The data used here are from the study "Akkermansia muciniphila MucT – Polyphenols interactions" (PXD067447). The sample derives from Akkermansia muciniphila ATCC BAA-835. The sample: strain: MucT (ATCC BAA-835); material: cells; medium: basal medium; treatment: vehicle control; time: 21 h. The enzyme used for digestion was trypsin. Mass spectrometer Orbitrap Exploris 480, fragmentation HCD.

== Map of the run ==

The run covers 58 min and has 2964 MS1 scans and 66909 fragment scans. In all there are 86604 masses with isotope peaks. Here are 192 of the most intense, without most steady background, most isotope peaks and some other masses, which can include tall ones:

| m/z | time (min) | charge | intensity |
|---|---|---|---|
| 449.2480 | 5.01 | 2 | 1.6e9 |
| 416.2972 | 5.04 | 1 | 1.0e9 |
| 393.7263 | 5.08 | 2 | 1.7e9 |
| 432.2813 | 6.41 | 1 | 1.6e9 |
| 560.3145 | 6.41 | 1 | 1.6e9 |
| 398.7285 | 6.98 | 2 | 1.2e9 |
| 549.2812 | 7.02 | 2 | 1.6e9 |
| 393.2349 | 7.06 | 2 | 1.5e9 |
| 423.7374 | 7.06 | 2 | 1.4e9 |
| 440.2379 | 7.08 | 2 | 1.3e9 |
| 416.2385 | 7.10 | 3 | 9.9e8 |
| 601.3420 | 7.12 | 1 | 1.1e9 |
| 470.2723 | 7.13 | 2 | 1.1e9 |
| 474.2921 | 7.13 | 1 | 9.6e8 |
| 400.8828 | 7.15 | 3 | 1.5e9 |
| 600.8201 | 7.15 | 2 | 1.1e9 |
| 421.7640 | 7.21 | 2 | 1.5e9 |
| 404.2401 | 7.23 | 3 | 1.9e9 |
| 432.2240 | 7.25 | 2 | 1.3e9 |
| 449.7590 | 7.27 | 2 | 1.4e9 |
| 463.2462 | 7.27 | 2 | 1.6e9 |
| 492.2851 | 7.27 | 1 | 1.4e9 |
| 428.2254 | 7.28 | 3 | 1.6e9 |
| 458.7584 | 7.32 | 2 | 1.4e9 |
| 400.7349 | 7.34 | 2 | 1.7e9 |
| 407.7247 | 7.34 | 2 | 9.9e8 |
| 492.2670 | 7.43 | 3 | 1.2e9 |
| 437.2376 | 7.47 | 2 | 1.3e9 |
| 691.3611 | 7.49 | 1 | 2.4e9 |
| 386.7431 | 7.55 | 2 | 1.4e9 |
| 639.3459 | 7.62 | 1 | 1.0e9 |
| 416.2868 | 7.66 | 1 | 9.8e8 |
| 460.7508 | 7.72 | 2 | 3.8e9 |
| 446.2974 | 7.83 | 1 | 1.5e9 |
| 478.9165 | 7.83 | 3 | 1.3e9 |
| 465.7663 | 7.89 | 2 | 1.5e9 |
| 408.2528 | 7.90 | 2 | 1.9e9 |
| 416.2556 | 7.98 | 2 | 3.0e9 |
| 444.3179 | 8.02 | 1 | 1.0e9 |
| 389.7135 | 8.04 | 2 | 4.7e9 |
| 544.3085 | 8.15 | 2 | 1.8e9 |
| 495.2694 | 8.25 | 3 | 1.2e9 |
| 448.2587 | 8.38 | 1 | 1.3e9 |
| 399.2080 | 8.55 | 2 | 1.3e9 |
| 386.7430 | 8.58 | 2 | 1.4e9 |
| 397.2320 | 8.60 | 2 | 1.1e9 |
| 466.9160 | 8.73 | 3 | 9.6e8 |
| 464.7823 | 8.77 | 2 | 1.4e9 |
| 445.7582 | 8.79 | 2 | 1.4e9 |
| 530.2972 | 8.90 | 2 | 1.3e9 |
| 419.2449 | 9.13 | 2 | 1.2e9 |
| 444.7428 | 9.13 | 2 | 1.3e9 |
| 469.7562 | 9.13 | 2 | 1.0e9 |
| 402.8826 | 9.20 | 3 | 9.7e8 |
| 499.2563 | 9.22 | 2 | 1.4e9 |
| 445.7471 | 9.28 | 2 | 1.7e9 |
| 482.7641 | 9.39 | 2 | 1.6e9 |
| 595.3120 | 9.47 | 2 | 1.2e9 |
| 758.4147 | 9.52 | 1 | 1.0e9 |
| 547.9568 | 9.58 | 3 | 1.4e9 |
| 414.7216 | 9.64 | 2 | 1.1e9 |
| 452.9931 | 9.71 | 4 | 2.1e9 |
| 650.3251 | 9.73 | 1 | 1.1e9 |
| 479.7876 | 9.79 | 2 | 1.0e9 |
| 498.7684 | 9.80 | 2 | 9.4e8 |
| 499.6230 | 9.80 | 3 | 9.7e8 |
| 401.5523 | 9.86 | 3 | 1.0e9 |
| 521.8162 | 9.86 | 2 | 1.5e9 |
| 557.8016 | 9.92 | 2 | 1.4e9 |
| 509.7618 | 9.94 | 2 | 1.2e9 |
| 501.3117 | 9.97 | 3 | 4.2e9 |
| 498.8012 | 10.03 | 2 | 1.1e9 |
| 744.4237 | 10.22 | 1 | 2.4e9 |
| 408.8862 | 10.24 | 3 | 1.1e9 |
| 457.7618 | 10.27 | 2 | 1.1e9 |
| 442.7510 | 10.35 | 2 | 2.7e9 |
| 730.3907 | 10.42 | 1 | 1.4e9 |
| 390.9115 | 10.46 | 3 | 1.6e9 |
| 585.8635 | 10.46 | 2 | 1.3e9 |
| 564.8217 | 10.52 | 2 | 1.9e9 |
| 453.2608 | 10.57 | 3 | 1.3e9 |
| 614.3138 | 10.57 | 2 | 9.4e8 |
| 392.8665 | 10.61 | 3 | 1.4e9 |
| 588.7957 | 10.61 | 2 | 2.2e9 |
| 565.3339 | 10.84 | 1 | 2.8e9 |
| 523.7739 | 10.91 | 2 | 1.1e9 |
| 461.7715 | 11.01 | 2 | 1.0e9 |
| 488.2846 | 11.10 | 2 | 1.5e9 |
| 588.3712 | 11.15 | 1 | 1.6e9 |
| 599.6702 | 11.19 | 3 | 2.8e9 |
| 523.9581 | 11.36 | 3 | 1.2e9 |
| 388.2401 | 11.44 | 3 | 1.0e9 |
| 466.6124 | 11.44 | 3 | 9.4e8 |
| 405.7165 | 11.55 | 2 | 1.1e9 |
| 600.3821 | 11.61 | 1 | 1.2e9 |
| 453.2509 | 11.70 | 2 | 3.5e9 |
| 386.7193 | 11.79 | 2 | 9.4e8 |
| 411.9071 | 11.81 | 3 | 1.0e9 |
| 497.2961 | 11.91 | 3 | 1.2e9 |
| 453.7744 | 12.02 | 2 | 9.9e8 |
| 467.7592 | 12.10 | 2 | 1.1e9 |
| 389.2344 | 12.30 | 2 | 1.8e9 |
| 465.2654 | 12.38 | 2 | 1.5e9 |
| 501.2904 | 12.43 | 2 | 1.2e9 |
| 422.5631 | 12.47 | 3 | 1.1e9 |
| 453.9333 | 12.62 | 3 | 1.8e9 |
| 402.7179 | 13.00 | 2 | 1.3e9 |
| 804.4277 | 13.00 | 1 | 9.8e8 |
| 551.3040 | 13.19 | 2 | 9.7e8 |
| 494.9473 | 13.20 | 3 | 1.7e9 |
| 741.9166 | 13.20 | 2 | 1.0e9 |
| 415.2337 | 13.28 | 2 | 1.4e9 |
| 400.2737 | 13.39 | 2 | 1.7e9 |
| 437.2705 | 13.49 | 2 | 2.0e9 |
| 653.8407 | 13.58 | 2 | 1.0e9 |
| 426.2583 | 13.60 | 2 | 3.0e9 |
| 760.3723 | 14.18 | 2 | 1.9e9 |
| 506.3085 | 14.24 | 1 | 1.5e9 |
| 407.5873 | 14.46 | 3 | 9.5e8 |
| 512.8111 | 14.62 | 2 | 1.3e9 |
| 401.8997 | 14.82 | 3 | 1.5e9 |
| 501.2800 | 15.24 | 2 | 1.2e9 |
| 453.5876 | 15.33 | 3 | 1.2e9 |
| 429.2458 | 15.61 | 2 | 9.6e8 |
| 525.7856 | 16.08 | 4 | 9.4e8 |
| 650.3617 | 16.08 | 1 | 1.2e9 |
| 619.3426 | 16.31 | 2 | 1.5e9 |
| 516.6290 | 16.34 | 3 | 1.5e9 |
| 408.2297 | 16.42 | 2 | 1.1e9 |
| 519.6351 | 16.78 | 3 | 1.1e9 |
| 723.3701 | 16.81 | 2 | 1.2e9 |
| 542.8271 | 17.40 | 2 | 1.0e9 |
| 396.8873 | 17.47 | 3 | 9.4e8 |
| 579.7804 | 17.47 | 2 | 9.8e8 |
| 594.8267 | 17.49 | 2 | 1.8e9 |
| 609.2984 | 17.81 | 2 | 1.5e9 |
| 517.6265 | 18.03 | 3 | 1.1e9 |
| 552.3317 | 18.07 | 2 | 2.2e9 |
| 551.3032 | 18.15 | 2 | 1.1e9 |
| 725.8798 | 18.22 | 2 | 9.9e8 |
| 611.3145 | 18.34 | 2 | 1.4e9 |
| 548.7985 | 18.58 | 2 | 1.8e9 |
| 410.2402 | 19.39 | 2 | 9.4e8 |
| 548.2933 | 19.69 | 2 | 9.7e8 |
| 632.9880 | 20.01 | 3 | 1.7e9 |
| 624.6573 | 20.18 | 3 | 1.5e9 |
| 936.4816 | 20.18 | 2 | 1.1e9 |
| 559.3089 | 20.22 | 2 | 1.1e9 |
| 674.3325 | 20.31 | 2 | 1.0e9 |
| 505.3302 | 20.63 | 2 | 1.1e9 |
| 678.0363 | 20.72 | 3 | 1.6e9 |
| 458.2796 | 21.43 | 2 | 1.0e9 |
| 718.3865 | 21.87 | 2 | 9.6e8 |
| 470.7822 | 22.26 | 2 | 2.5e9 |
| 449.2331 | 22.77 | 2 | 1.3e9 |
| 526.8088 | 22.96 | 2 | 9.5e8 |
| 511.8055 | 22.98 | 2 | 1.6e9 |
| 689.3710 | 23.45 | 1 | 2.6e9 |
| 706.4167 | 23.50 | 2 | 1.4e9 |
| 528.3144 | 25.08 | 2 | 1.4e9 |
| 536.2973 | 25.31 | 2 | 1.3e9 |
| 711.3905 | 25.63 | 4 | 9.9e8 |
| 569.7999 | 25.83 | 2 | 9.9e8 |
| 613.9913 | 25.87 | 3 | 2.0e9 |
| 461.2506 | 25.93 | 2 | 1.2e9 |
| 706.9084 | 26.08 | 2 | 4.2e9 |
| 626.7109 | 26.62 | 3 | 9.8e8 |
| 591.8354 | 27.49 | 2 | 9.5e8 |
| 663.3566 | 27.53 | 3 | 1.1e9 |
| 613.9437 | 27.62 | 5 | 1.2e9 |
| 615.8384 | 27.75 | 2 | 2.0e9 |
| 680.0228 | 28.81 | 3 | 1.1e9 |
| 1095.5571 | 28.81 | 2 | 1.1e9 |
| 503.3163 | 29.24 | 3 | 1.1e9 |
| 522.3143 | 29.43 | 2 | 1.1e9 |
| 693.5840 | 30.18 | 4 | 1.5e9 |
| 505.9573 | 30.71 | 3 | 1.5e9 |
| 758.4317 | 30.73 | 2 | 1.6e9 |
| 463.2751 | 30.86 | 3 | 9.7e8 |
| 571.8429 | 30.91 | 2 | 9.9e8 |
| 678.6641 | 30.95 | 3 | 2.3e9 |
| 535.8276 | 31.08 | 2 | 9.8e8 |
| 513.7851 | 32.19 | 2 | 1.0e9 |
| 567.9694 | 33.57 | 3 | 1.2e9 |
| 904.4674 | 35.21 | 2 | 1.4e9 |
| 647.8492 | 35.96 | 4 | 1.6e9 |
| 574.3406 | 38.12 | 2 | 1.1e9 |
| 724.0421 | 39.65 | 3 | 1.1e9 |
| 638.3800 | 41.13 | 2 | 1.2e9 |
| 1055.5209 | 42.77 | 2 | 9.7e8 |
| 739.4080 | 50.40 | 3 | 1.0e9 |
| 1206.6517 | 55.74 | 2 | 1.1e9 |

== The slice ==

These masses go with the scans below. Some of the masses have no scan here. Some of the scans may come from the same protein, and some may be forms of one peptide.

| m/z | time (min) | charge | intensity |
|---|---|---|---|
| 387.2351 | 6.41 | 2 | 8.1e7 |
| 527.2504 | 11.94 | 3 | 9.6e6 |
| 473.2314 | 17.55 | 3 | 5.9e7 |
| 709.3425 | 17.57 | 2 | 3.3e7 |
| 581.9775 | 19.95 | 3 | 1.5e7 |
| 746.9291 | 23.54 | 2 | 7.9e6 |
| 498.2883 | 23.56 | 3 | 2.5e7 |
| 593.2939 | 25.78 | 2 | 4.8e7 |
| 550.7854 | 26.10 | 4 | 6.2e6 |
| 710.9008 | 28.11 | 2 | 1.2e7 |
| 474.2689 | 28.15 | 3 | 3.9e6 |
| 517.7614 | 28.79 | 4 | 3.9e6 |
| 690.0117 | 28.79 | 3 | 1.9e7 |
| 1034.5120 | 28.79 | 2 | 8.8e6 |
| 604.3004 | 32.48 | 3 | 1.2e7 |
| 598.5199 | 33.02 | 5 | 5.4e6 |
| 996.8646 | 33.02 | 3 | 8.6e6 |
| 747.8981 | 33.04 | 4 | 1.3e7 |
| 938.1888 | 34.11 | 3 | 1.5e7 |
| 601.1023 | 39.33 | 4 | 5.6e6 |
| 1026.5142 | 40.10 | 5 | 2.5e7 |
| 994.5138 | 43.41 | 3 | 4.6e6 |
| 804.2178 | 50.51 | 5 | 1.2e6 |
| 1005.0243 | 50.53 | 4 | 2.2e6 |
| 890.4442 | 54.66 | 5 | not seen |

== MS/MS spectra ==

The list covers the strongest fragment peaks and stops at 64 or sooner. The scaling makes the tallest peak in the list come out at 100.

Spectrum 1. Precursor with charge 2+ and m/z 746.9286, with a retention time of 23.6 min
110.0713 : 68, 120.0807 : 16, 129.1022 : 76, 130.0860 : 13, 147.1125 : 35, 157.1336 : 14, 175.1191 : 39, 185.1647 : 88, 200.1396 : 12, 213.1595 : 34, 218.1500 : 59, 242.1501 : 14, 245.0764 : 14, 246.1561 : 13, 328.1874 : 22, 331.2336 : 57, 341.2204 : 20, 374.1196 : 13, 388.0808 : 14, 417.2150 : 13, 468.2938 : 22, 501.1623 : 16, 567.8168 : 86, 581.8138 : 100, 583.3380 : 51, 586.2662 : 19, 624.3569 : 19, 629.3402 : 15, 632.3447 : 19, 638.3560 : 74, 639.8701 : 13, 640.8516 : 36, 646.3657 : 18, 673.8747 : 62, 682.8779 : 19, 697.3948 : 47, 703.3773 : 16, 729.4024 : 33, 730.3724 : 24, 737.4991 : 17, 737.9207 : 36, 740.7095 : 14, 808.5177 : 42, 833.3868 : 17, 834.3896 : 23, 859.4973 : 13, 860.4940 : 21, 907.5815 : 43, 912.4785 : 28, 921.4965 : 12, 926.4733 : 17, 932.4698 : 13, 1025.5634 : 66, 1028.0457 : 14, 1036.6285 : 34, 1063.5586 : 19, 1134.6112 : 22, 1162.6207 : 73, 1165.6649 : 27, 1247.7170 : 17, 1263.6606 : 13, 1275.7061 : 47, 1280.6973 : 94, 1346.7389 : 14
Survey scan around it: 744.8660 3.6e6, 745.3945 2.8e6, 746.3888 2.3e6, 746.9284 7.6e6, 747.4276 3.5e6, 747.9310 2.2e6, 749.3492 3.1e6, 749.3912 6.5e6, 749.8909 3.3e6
Candidate peptides:
1. VLDEEVARLHLAK | 0.99
From: Adenosylhomocysteinase (ahcY, B2UR10)
Fragment matches:
147.1125,y1
218.1500,y2
331.2336,y3
468.2938,y4
808.5177,y7
907.5815,y8
1036.6285,y9
1165.6649,y10
583.3380,y10++
1280.6973,y11
640.8516,y11++
697.3948,y12++
213.1595,b2
328.1874,b3
586.2662,b5
912.4785,b8
1025.5634,b9
1162.6207,b10
581.8138,b10++
1275.7061,b11
638.3560,b11++
1346.7389,b12
673.8747,b12++
129.1022,y1-H2O
130.0860,y1-NH3
200.1396,y2-H2O
1263.6606,y11-NH3
632.3447,y11-NH3++
185.1647,a2
1247.7170,a11
737.9207,precursor-H2O++
245.0764,int DE
374.1196,int DEE
110.0713,H immonium

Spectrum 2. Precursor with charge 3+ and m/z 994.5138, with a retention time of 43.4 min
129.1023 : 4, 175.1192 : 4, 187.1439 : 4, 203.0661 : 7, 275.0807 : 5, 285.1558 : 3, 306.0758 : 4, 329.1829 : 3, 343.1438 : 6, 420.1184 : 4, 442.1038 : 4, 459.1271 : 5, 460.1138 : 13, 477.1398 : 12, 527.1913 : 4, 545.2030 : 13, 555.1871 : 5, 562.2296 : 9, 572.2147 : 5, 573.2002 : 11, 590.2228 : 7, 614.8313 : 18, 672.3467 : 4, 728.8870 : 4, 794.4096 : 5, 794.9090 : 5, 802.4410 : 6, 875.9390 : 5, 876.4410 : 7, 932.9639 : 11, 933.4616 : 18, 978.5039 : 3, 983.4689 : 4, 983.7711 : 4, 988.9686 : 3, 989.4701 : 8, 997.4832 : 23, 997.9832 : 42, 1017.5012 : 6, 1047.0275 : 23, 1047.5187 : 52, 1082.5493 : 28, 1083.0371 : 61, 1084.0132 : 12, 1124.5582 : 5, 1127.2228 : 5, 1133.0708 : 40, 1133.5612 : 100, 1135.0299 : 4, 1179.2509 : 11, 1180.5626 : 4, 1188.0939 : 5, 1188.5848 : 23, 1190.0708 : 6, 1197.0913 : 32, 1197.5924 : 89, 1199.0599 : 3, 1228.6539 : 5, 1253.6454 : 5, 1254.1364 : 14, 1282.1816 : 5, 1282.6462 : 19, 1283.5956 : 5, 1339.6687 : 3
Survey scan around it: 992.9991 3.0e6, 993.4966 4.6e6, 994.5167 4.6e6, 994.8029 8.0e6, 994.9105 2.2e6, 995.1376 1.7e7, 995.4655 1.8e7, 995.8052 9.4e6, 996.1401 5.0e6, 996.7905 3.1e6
Candidate peptides: none found
Some peaks fit a peptide that may have been co-isolated: SDCNGLQTAVENYMLDNGRVPVAWSSR/3 at m/z 994.80, with y1 175.1192, b2 203.0661, b3 306.0758, b4 420.1184, b5 477.1398, b6 590.2228, y11 1228.6539

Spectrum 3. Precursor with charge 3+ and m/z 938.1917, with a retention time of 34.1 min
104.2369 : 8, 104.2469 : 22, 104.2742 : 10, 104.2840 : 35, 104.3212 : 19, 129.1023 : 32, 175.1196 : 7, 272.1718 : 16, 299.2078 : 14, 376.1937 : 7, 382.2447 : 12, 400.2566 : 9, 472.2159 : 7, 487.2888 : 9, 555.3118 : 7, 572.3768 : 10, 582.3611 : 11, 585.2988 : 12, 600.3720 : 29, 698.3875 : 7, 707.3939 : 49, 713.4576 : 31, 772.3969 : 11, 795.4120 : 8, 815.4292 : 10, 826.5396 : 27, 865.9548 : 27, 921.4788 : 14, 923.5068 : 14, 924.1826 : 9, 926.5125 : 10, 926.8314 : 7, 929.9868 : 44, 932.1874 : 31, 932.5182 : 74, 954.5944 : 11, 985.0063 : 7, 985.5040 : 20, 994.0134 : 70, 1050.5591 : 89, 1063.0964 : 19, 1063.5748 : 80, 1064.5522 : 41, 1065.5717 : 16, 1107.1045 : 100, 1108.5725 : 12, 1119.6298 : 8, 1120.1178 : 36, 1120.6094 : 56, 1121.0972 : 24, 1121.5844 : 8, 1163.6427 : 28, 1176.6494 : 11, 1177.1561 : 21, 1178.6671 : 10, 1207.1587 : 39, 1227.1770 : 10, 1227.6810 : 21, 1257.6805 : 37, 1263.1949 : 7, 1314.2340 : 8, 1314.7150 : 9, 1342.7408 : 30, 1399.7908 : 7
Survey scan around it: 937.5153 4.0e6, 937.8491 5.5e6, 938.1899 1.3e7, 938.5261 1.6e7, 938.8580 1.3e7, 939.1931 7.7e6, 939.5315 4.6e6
Candidate peptides:
1. KGLTSILLQQTTDTTGIIRPLGENSR | 0.99
From: non-specific protein-tyrosine kinase (Amuc_2078, B2UPB6)
Fragment matches:
175.1196,y1
376.1937,y3
772.3969,y7
707.3939,y13++
815.4292,y15++
865.9548,y16++
929.9868,y17++
994.0134,y18++
1050.5591,y19++
1107.1045,y20++
1163.6427,y21++
1207.1587,y22++
1257.6805,y23++
1314.2340,y24++
1342.7408,y25++
299.2078,b3
400.2566,b4
487.2888,b5
600.3720,b6
713.4576,b7
826.5396,b8
954.5944,b9
1399.7908,b13
698.3875,y13-H2O++
921.4788,y17-NH3++
985.0063,y18-H2O++
985.5040,y18-NH3++
382.2447,b4-H2O
582.3611,b6-H2O
572.3768,a6
932.1874,precursor-H2O+++
932.5182,precursor-NH3+++

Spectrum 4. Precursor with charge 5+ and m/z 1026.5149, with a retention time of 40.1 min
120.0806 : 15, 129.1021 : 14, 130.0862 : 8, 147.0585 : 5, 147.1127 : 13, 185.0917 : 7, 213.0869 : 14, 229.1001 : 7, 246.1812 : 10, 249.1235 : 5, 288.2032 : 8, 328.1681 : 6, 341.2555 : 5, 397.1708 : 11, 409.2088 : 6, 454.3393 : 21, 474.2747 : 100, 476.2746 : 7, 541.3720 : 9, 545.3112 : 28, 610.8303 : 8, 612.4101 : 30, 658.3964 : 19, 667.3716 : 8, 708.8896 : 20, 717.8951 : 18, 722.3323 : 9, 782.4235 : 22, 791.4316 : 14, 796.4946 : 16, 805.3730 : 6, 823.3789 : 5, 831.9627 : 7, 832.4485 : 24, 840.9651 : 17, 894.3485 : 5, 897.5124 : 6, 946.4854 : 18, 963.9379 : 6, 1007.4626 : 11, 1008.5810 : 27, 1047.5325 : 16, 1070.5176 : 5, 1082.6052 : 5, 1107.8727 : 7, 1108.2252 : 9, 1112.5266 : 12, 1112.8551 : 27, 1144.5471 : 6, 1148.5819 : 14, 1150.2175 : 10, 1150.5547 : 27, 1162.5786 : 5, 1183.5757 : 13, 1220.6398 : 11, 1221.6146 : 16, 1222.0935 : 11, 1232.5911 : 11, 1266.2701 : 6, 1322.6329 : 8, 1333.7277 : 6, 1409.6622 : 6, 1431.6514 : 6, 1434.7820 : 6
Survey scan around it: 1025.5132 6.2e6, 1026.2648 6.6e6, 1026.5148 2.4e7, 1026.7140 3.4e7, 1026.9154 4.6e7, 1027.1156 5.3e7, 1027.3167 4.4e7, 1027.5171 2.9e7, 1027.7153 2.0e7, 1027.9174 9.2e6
Candidate peptides: no confident match

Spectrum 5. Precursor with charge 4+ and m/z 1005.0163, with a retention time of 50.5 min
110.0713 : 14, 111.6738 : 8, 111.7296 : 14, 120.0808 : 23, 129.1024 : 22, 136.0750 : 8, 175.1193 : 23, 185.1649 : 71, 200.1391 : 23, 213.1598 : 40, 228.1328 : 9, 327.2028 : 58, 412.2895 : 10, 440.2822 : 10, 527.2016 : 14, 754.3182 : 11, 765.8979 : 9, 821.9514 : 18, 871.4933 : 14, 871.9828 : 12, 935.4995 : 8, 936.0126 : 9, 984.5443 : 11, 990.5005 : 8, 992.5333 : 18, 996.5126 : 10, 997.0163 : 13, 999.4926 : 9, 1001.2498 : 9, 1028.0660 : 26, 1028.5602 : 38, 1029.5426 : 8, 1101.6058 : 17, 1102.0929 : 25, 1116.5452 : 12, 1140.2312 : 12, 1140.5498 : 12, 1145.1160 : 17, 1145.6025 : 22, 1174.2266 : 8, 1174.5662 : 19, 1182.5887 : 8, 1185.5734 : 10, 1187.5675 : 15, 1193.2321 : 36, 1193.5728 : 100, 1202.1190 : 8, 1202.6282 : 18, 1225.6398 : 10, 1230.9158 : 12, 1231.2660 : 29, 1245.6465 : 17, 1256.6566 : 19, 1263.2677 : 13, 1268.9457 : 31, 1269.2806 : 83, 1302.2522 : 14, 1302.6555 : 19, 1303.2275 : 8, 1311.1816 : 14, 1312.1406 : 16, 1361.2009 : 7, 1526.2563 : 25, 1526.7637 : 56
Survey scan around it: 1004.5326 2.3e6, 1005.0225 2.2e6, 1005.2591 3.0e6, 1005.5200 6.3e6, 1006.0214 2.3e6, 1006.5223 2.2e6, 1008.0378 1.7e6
Candidate peptides:
1. LVNLGCATGHPSFVMSNSFANQVLAQLELWNTRKDR | 0.90
From: Adenosylhomocysteinase (ahcY, B2UR10)
Fragment matches:
175.1193,y1
821.9514,y13++
871.4933,y14++
992.5333,y16++
1028.0660,y17++
1101.6058,y18++
1145.1160,y19++
1202.1190,y20++
1245.6465,y21++
1311.1816,y22++
1526.2563,y26++
1174.2266,y31+++
1193.2321,y32+++
1268.9457,y34+++
213.1598,b2
327.2028,b3
440.2822,b4
1302.6555,y22-NH3++
185.1649,a2
412.2895,a4
110.0713,H immonium
120.0808,F immonium
1028.5602,y17++ iso1
1174.5662,y31+++ iso1
1193.5728,y32+++ iso1
1202.6282,y20++ iso1
1269.2806,y34+++ iso1
1526.7637,y26++ iso1

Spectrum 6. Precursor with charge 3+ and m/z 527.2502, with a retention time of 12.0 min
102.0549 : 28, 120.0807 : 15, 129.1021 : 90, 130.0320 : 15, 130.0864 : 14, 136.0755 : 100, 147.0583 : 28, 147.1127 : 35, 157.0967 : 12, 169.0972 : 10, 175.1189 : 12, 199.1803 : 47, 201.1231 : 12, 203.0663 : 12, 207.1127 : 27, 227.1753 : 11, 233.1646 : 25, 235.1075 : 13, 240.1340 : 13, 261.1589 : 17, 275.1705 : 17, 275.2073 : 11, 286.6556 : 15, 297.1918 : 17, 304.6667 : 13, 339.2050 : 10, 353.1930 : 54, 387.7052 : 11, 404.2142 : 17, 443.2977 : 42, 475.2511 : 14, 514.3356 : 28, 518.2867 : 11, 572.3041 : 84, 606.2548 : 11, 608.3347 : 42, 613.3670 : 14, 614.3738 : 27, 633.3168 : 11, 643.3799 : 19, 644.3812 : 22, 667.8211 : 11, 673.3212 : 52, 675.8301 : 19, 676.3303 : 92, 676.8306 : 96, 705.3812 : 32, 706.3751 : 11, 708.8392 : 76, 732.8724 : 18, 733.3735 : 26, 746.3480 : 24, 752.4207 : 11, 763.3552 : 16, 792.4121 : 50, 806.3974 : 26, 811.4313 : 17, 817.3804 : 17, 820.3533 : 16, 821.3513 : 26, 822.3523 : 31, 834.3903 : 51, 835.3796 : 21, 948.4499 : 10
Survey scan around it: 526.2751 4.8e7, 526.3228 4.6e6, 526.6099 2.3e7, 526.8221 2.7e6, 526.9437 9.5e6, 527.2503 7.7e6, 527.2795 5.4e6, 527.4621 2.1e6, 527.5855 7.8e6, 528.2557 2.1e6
Candidate peptides: no reliable match

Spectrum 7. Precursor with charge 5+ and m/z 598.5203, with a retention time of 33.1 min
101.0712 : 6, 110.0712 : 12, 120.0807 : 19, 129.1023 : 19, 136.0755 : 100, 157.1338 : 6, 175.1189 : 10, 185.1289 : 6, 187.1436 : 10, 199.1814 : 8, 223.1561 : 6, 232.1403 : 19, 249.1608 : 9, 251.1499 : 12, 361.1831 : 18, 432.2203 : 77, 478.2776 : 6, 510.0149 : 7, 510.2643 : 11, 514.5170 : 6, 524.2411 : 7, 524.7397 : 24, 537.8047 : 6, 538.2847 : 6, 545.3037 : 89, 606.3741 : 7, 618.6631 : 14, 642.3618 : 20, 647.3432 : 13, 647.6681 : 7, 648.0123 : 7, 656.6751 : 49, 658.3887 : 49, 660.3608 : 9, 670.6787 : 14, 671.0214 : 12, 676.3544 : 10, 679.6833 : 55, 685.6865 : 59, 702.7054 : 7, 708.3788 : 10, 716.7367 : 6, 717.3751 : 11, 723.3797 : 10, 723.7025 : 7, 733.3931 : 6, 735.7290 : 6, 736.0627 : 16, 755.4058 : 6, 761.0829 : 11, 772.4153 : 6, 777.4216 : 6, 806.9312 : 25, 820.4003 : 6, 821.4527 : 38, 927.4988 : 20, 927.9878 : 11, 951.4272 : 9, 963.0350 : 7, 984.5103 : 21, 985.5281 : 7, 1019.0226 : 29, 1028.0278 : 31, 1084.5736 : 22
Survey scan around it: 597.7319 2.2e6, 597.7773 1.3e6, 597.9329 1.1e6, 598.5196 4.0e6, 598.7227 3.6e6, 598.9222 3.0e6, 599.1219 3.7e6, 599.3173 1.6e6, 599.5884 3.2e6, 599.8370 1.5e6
Candidate peptides:
1. HLNIKPQVDRYTFPSGNSLYLLAEGR | 0.99
From: Adenosylhomocysteinase (ahcY, B2UR10)
Fragment matches:
175.1189,y1
232.1403,y2
361.1831,y3
432.2203,y4
545.3037,y5
658.3887,y6
821.4527,y7
251.1499,b2
478.2776,b4
606.3741,b5
733.3931,b12++
806.9312,b13++
618.6631,b16+++
984.5103,b17++
656.6751,b17+++
1028.0278,b18++
685.6865,b18+++
1084.5736,b19++
723.3797,b19+++
1019.0226,b18-H2O++
223.1561,a2
157.1338,int LA-CO
185.1289,int LA
101.0712,Q immonium
110.0712,H immonium
120.0807,F immonium
136.0755,Y immonium

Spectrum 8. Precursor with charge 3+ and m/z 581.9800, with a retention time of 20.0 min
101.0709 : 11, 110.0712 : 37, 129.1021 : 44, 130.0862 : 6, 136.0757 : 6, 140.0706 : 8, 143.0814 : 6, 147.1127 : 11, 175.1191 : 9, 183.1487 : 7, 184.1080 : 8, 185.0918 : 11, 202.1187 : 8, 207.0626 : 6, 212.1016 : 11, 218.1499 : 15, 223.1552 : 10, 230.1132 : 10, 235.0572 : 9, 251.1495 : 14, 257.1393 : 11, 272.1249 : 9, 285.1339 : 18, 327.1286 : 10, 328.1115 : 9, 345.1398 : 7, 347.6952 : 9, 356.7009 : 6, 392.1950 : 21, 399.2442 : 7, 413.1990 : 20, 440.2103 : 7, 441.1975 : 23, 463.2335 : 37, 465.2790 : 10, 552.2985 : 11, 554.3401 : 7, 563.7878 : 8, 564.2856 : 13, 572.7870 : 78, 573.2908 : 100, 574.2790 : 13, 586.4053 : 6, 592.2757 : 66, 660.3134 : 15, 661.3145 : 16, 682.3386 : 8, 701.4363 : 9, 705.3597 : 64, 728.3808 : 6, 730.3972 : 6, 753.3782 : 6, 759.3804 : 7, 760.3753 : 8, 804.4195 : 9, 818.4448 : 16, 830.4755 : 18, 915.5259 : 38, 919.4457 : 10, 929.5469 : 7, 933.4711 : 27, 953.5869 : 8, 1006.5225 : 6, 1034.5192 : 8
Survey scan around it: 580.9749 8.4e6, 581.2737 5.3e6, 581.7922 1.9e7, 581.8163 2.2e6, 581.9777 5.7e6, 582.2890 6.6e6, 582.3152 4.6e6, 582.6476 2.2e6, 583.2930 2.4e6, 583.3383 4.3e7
Candidate peptides:
1. HFWKLIDEGKNASKA | 0.90
From: Type II toxin-antitoxin system RelE/ParE family toxin (Amuc_0462, B2UNI8)
Fragment matches:
218.1499,y2
804.4195,y8
919.4457,y9
730.3972,y13++
285.1339,b2
356.7009,b5++
563.7878,b9++
347.6952,b5-H2O++
257.1393,a2
110.0712,H immonium

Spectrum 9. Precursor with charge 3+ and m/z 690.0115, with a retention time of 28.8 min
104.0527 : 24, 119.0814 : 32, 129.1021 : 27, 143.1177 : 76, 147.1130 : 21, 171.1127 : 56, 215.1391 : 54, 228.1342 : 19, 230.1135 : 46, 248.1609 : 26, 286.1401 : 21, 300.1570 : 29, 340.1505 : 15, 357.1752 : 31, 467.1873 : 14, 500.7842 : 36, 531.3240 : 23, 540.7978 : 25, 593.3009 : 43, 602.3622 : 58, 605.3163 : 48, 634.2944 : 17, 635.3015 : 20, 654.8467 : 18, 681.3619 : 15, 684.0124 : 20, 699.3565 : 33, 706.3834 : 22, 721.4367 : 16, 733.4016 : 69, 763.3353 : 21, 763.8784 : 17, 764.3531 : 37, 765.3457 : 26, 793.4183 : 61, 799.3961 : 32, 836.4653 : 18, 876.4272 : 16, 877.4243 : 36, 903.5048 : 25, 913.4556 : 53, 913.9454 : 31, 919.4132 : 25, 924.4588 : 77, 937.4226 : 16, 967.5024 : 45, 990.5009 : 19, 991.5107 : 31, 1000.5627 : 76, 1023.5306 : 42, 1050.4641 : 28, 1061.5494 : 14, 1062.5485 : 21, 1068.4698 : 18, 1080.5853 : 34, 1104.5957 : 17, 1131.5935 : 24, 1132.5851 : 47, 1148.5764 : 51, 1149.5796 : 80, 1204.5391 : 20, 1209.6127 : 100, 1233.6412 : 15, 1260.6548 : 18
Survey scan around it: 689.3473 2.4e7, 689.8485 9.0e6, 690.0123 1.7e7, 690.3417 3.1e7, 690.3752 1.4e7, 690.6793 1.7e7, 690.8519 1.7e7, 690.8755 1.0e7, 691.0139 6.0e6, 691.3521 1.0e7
Candidate peptides:
1. ELDIAEHEMPGLMAVREK | 0.99
From: Adenosylhomocysteinase (ahcY, B2UR10)
Fragment matches:
147.1130,y1
531.3240,y4
602.3622,y5
733.4016,y6
903.5048,y8
1000.5627,y9
500.7842,y9++
1131.5935,y10
1260.6548,y11
699.3565,y12++
763.8784,y13++
799.3961,y14++
913.4556,y16++
937.4226,b8
1068.4698,b9
129.1021,y1-H2O
340.1505,b3-H2O
919.4132,b8-H2O
1050.4641,b9-H2O
1204.5391,b11-H2O
215.1391,a2
684.0124,precursor-H2O+++
467.1873,int AEHE
104.0527,M immonium
Further peaks fit a co-eluting peptide: AVELMDRFGITK/2 at m/z 690.37, with b2 171.1127, y2 248.1609, b3 300.1570, y6 721.4367, y7 836.4653, y8 967.5024, y9 1080.5853, b10 1132.5851

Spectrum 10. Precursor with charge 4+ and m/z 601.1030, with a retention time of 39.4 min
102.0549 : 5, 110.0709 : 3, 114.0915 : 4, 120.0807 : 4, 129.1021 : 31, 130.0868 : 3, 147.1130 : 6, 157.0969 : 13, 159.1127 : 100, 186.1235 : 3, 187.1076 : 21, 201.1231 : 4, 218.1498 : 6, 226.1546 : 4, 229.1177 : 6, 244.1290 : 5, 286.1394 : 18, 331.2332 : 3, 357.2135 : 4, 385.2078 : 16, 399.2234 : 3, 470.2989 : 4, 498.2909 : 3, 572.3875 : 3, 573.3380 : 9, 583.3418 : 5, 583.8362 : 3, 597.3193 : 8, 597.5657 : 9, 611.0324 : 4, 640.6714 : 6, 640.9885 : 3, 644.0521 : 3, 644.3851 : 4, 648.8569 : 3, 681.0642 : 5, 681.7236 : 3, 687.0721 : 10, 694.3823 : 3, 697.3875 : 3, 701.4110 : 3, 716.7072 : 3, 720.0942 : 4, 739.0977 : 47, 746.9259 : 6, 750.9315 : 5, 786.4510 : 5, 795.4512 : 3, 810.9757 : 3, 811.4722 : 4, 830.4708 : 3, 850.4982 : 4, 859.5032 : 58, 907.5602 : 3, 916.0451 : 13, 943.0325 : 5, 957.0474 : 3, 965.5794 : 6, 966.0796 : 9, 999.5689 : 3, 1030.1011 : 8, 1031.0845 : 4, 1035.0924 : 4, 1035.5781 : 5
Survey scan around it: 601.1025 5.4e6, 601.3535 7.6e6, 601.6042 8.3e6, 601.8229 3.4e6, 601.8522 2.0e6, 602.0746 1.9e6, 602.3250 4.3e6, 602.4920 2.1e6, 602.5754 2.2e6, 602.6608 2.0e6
Against scan 1, the neutral mass is about 908.54 Da heavier. Shared peaks include that scan's y1, y2, y3, y10++ and y12++.
Candidate peptides:
1. SVGVEVLPKVLDEEVARLHLAK | 0.99
From: Adenosylhomocysteinase (ahcY, B2UR10)
Fragment matches:
147.1130,y1
218.1498,y2
331.2332,y3
583.3418,y10++
697.3875,y12++
746.9259,y13++
498.2909,y13+++
810.9757,y14++
859.5032,y15++
573.3380,y15+++
916.0451,y16++
611.0324,y16+++
965.5794,y17++
644.0521,y17+++
1030.1011,y18++
687.0721,y18+++
720.0942,y19+++
739.0977,y20+++
187.1076,b2
244.1290,b3
129.1021,y1-H2O
130.0868,y1-NH3
201.1231,y2-NH3
850.4982,y15-H2O++
159.1127,a2
157.0969,int VG
226.1546,int PK
229.1177,int VE
286.1394,int GVE
385.2078,int VGVE
102.0549,E immonium
110.0709,H immonium
644.3851,y17+++ iso1
811.4722,y14++ iso1
966.0796,y17++ iso1

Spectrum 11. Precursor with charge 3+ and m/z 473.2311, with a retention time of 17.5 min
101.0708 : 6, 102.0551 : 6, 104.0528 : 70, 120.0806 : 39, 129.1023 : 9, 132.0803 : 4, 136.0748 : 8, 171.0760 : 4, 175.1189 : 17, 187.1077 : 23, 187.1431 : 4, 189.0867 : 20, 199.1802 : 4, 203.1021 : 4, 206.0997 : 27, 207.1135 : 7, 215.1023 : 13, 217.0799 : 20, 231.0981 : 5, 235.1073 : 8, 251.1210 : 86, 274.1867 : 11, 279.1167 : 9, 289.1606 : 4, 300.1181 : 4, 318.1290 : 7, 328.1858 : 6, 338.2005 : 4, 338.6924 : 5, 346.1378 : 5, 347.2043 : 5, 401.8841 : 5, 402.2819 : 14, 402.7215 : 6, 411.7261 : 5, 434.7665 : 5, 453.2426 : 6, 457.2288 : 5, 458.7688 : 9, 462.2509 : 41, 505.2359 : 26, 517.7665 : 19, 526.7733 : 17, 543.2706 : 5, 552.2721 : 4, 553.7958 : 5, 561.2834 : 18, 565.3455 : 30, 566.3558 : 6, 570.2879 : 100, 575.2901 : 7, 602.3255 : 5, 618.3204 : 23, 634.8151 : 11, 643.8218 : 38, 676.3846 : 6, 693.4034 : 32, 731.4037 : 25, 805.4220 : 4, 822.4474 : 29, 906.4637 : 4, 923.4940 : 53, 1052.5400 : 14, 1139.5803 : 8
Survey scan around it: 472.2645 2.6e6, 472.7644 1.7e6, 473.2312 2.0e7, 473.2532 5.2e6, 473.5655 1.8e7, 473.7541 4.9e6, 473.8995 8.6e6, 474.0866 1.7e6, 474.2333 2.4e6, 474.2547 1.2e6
Candidate peptides:
1. MFSETEQYKVR | 0.99
From: Adenosylhomocysteinase (ahcY, B2UR10)
Fragment matches:
175.1189,y1
274.1867,y2
402.2819,y3
565.3455,y4
693.4034,y5
347.2043,y5++
822.4474,y6
411.7261,y6++
923.4940,y7
462.2509,y7++
1052.5400,y8
526.7733,y8++
570.2879,y9++
643.8218,y10++
279.1167,b2
338.6924,y5-NH3++
805.4220,y6-NH3
402.7215,y6-H2O++
906.4637,y7-NH3
453.2426,y7-H2O++
517.7665,y8-H2O++
561.2834,y9-H2O++
634.8151,y10-H2O++
251.1210,a2
189.0867,int SE-CO
203.1021,int ET-CO
207.1135,int FS-CO
217.0799,int SE
231.0981,int ET
235.1073,int FS
300.1181,int SET-H2O
318.1290,int SET
101.0708,Q immonium
102.0551,E immonium
104.0528,M immonium
120.0806,F immonium
136.0748,Y immonium
Further peaks fit a co-eluting peptide: DVLLSENR/2 at m/z 473.25, with b2 215.1023, y2 289.1606, b3 328.1858, y4 505.2359, y5 618.3204, y6 731.4037

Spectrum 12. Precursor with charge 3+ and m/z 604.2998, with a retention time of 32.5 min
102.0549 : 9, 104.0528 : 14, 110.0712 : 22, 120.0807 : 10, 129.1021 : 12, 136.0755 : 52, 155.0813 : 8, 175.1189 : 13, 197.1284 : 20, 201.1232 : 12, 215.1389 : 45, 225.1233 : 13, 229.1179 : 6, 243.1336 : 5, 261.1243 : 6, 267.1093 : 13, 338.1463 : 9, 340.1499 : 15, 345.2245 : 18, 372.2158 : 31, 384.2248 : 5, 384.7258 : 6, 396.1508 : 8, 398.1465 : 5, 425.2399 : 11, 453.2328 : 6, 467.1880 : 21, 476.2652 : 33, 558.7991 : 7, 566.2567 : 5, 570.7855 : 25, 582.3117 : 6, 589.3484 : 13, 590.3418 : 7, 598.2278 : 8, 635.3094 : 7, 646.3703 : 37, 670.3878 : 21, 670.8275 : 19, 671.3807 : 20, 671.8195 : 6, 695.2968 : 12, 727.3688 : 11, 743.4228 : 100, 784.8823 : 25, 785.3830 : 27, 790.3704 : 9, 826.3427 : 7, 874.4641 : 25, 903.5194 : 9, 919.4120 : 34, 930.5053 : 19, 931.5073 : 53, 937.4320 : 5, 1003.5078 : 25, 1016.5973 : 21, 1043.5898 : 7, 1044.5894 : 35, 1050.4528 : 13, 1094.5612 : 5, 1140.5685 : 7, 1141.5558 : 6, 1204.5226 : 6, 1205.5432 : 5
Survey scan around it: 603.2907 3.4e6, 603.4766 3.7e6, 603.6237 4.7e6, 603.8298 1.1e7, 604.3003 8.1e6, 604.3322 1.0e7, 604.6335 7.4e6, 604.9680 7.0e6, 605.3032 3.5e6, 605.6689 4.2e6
Relative to scan 9, the neutral mass is about 257.14 Da lighter. Shared peaks include scan 9's b8. Moved by the same mass, divided by the ion's charge: that scan's y5 to 345.2245 (y3 here), y6 to 476.2652 (y4 here), y8 to 646.3703 (y6 here), y9 to 743.4228 (y7 here), y9++ to 372.2158 (y7++ here).
Candidate peptides:
1. ELDIAEHEMPGLMAVR | 0.99
From: Adenosylhomocysteinase (ahcY, B2UR10)
Fragment matches:
175.1189,y1
345.2245,y3
476.2652,y4
589.3484,y5
646.3703,y6
743.4228,y7
372.2158,y7++
874.4641,y8
1003.5078,y9
1140.5685,y10
570.7855,y10++
635.3094,y11++
670.8275,y12++
727.3688,y13++
784.8823,y14++
243.1336,b2
937.4320,b8
225.1233,b2-H2O
340.1499,b3-H2O
453.2328,b4-H2O
790.3704,b7-H2O
919.4120,b8-H2O
1050.4528,b9-H2O
1204.5226,b11-H2O
102.0549,a1
215.1389,a2
155.0813,int PG
201.1232,int LD-CO
229.1179,int LD
267.1093,int EH
338.1463,int AEH
396.1508,int EHE
398.1465,int HEM
467.1880,int AEHE
104.0528,M immonium
110.0712,H immonium
785.3830,y14++ iso1

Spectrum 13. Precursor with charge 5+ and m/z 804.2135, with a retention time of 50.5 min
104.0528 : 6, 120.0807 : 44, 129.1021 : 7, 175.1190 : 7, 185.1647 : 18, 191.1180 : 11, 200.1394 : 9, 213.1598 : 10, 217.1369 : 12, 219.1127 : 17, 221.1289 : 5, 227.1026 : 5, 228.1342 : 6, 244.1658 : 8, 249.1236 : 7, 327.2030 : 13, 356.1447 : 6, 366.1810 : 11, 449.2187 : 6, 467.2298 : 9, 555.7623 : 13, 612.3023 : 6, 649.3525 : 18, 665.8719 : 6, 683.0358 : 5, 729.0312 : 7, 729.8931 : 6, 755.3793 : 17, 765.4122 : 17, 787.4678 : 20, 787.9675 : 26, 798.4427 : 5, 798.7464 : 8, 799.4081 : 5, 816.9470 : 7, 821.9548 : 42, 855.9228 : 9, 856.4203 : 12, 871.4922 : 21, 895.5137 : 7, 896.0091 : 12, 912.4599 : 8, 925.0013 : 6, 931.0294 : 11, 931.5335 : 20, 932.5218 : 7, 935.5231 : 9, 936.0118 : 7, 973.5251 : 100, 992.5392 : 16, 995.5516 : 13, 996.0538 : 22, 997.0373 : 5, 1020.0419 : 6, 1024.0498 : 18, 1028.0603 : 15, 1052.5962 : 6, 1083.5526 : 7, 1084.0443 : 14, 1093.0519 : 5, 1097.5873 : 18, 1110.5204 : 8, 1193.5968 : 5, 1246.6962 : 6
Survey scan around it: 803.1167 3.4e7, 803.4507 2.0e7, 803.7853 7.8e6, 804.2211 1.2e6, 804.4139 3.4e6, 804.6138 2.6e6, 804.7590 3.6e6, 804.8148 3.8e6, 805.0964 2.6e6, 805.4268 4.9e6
The same neutral mass as scan 5, in a different charge state and at about the same time. The peaks in common include scan 5's b2, b3, y1, y13++, y14++, y16++ and y17++.
Candidate peptides:
1. LVNLGCATGHPSFVMSNSFANQVLAQLELWNTRKDR | 0.90
From: Adenosylhomocysteinase (ahcY, B2UR10)
Fragment matches:
175.1190,y1
729.8931,y11++
765.4122,y12++
821.9548,y13++
871.4922,y14++
935.5231,y15++
992.5392,y16++
1028.0603,y17++
213.1598,b2
327.2030,b3
755.3793,b8-NH3
185.1647,a2
104.0528,M immonium
120.0807,F immonium

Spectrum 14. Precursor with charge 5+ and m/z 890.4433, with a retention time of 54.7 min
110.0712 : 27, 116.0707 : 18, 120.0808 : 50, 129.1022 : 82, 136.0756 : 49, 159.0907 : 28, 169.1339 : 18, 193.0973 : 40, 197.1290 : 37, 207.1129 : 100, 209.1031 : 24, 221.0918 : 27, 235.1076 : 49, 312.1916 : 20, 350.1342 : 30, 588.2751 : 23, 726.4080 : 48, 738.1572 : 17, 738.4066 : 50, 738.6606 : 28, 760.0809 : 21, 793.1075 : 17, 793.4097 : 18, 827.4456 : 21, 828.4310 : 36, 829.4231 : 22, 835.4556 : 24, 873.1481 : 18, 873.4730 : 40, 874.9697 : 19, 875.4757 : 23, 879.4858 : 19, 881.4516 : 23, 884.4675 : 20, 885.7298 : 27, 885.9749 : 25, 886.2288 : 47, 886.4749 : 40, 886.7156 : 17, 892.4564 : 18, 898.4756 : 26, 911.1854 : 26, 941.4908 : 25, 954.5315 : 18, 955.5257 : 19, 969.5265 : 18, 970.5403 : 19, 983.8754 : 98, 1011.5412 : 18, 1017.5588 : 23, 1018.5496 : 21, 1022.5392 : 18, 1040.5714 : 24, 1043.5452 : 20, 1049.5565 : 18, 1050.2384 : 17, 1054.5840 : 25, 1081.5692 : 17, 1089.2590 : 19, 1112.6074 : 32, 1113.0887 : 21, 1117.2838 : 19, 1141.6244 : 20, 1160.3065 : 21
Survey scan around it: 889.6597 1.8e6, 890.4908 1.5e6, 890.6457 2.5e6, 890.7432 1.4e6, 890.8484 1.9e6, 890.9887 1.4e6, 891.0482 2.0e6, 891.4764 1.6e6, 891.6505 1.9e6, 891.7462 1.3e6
Candidate peptides:
1. GYEMEEGSDWVDTPSESEEEEVVKALLKKIAAATPGIFHR | 0.90
From: Adenosylhomocysteinase (ahcY, B2UR10)
Fragment matches:
726.4080,y6
827.4456,y7
898.4756,y8
969.5265,y9
1040.5714,y10
879.4858,y24+++
983.8754,y27+++
1017.5588,y28+++
221.0918,b2
350.1342,b3
881.4516,y8-NH3
1022.5392,y10-H2O
193.0973,a2
110.0712,H immonium
120.0808,F immonium
136.0756,Y immonium
159.0907,W immonium

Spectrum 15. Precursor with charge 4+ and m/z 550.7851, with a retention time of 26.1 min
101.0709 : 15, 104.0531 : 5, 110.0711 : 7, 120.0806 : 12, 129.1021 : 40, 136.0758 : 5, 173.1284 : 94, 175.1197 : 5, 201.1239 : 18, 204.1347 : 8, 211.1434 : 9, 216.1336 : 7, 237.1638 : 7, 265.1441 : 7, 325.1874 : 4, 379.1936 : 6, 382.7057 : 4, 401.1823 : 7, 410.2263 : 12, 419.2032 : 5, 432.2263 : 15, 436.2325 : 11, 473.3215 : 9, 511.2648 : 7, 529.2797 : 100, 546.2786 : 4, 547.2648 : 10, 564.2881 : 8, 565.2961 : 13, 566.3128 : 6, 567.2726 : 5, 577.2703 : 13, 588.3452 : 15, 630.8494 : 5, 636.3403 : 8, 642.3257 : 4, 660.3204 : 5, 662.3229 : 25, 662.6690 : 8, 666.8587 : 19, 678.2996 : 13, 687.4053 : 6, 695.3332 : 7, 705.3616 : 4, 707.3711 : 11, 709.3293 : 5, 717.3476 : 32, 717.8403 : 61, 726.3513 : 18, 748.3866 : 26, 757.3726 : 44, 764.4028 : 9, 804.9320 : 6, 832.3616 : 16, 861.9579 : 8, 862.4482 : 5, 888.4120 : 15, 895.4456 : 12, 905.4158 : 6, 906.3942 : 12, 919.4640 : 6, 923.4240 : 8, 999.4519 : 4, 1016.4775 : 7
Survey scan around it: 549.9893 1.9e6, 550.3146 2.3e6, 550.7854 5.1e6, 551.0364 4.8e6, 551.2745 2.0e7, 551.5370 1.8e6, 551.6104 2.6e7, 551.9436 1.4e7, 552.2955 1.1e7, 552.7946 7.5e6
Candidate peptides:
1. SKFDNLYGCRESLVDGIKR | 0.99
From: Adenosylhomocysteinase (ahcY, B2UR10)
Fragment matches:
175.1197,y1
473.3215,y4
237.1638,y4++
588.3452,y5
687.4053,y6
666.8587,y12++
748.3866,y13++
804.9320,y14++
861.9579,y15++
919.4640,y16++
662.3229,y17+++
216.1336,b2
705.3616,b6
757.3726,b13++
546.2786,precursor-H2O++++
120.0806,F immonium
136.0758,Y immonium
Further peaks fit a co-eluting peptide: SLQGLHQMPMPPMGK/3 at m/z 551.28, with b2 201.1239, y2 204.1347, y4 432.2263, y5 529.2797, y6 660.3204, b7 764.4028, y8 888.4120, b8 895.4456, y9 1016.4775

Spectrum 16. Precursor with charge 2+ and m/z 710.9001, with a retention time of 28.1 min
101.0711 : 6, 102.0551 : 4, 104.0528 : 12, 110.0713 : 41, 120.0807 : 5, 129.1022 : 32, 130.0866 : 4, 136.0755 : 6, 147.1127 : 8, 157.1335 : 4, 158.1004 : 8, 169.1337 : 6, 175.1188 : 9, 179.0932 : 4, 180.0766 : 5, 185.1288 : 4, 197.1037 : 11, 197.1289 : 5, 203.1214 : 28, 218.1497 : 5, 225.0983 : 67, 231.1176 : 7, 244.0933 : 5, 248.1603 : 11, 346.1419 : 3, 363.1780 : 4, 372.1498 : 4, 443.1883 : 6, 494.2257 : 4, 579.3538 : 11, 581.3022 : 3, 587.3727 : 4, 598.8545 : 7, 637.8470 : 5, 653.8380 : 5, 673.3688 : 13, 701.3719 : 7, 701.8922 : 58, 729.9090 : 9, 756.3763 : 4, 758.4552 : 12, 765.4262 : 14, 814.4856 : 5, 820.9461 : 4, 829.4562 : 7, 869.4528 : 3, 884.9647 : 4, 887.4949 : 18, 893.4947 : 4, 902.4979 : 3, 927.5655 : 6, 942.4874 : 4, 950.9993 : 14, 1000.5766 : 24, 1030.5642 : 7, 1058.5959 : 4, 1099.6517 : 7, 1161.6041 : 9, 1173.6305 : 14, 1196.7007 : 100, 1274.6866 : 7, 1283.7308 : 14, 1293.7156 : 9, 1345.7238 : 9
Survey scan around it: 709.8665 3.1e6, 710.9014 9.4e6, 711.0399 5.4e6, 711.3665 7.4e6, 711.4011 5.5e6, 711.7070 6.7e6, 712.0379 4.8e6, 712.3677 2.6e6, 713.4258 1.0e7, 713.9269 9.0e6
Candidate peptides:
1. HSPVLETANALLR | 0.99
From: non-specific protein-tyrosine kinase (Amuc_2078, B2UPB6)
Fragment matches:
175.1188,y1
758.4552,y7
887.4949,y8
1000.5766,y9
1099.6517,y10
1196.7007,y11
598.8545,y11++
1283.7308,y12
225.0983,b2
197.1037,a2
701.8922,precursor-H2O++
157.1335,int AL-CO
169.1337,int PV-CO
185.1288,int AL
197.1289,int PV
102.0551,E immonium
110.0713,H immonium

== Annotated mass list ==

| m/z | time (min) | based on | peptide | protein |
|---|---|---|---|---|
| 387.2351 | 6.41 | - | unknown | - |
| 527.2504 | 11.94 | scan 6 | unknown | - |
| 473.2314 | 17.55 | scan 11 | MFSETEQYKVR | ahcY |
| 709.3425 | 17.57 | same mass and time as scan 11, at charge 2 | MFSETEQYKVR | ahcY |
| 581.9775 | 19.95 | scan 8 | HFWKLIDEGKNASKA | Type II toxin-antitoxin system RelE/ParE family toxin (B2UNI8) |
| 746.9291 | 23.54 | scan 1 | VLDEEVARLHLAK | ahcY |
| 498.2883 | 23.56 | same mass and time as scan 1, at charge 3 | VLDEEVARLHLAK | ahcY |
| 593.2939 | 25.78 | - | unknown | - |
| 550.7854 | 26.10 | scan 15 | SKFDNLYGCRESLVDGIKR | ahcY |
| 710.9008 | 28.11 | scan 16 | HSPVLETANALLR | non-specific protein-tyrosine kinase (B2UPB6) |
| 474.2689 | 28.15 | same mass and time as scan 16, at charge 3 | HSPVLETANALLR | non-specific protein-tyrosine kinase (B2UPB6) |
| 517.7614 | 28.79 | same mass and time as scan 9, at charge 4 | ELDIAEHEMPGLMAVREK | ahcY |
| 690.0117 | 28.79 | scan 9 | ELDIAEHEMPGLMAVREK | ahcY |
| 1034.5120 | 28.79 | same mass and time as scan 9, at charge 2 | ELDIAEHEMPGLMAVREK | ahcY |
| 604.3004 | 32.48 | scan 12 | ELDIAEHEMPGLMAVR | ahcY |
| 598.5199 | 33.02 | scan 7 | HLNIKPQVDRYTFPSGNSLYLLAEGR | ahcY |
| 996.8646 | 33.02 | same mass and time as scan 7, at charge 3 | HLNIKPQVDRYTFPSGNSLYLLAEGR | ahcY |
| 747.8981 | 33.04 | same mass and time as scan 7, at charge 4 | HLNIKPQVDRYTFPSGNSLYLLAEGR | ahcY |
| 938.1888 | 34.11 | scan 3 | KGLTSILLQQTTDTTGIIRPLGENSR | non-specific protein-tyrosine kinase (B2UPB6) |
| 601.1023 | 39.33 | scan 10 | SVGVEVLPKVLDEEVARLHLAK | ahcY |
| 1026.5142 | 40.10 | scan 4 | unknown | - |
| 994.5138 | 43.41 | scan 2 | unknown | - |
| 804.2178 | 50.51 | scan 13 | LVNLGCATGHPSFVMSNSFANQVLAQLELWNTRKDR | ahcY |
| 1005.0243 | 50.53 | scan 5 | LVNLGCATGHPSFVMSNSFANQVLAQLELWNTRKDR | ahcY |
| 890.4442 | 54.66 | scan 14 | GYEMEEGSDWVDTPSESEEEEVVKALLKKIAAATPGIFHR | ahcY |

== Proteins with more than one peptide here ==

- Scans 1, 5, 7, 9, 10, 11, 12, 13, 14 and 15: 9 peptides of Adenosylhomocysteinase (ahcY, B2UR10). These scans cover residues 1-11, 22-39, 144-183, 225-243 and 357-440 of its 471 residues.
- Scans 3 and 16: 2 peptides of non-specific protein-tyrosine kinase (Amuc_2078, B2UPB6). These scans cover residues 211-223 and 645-670 of its 800 residues.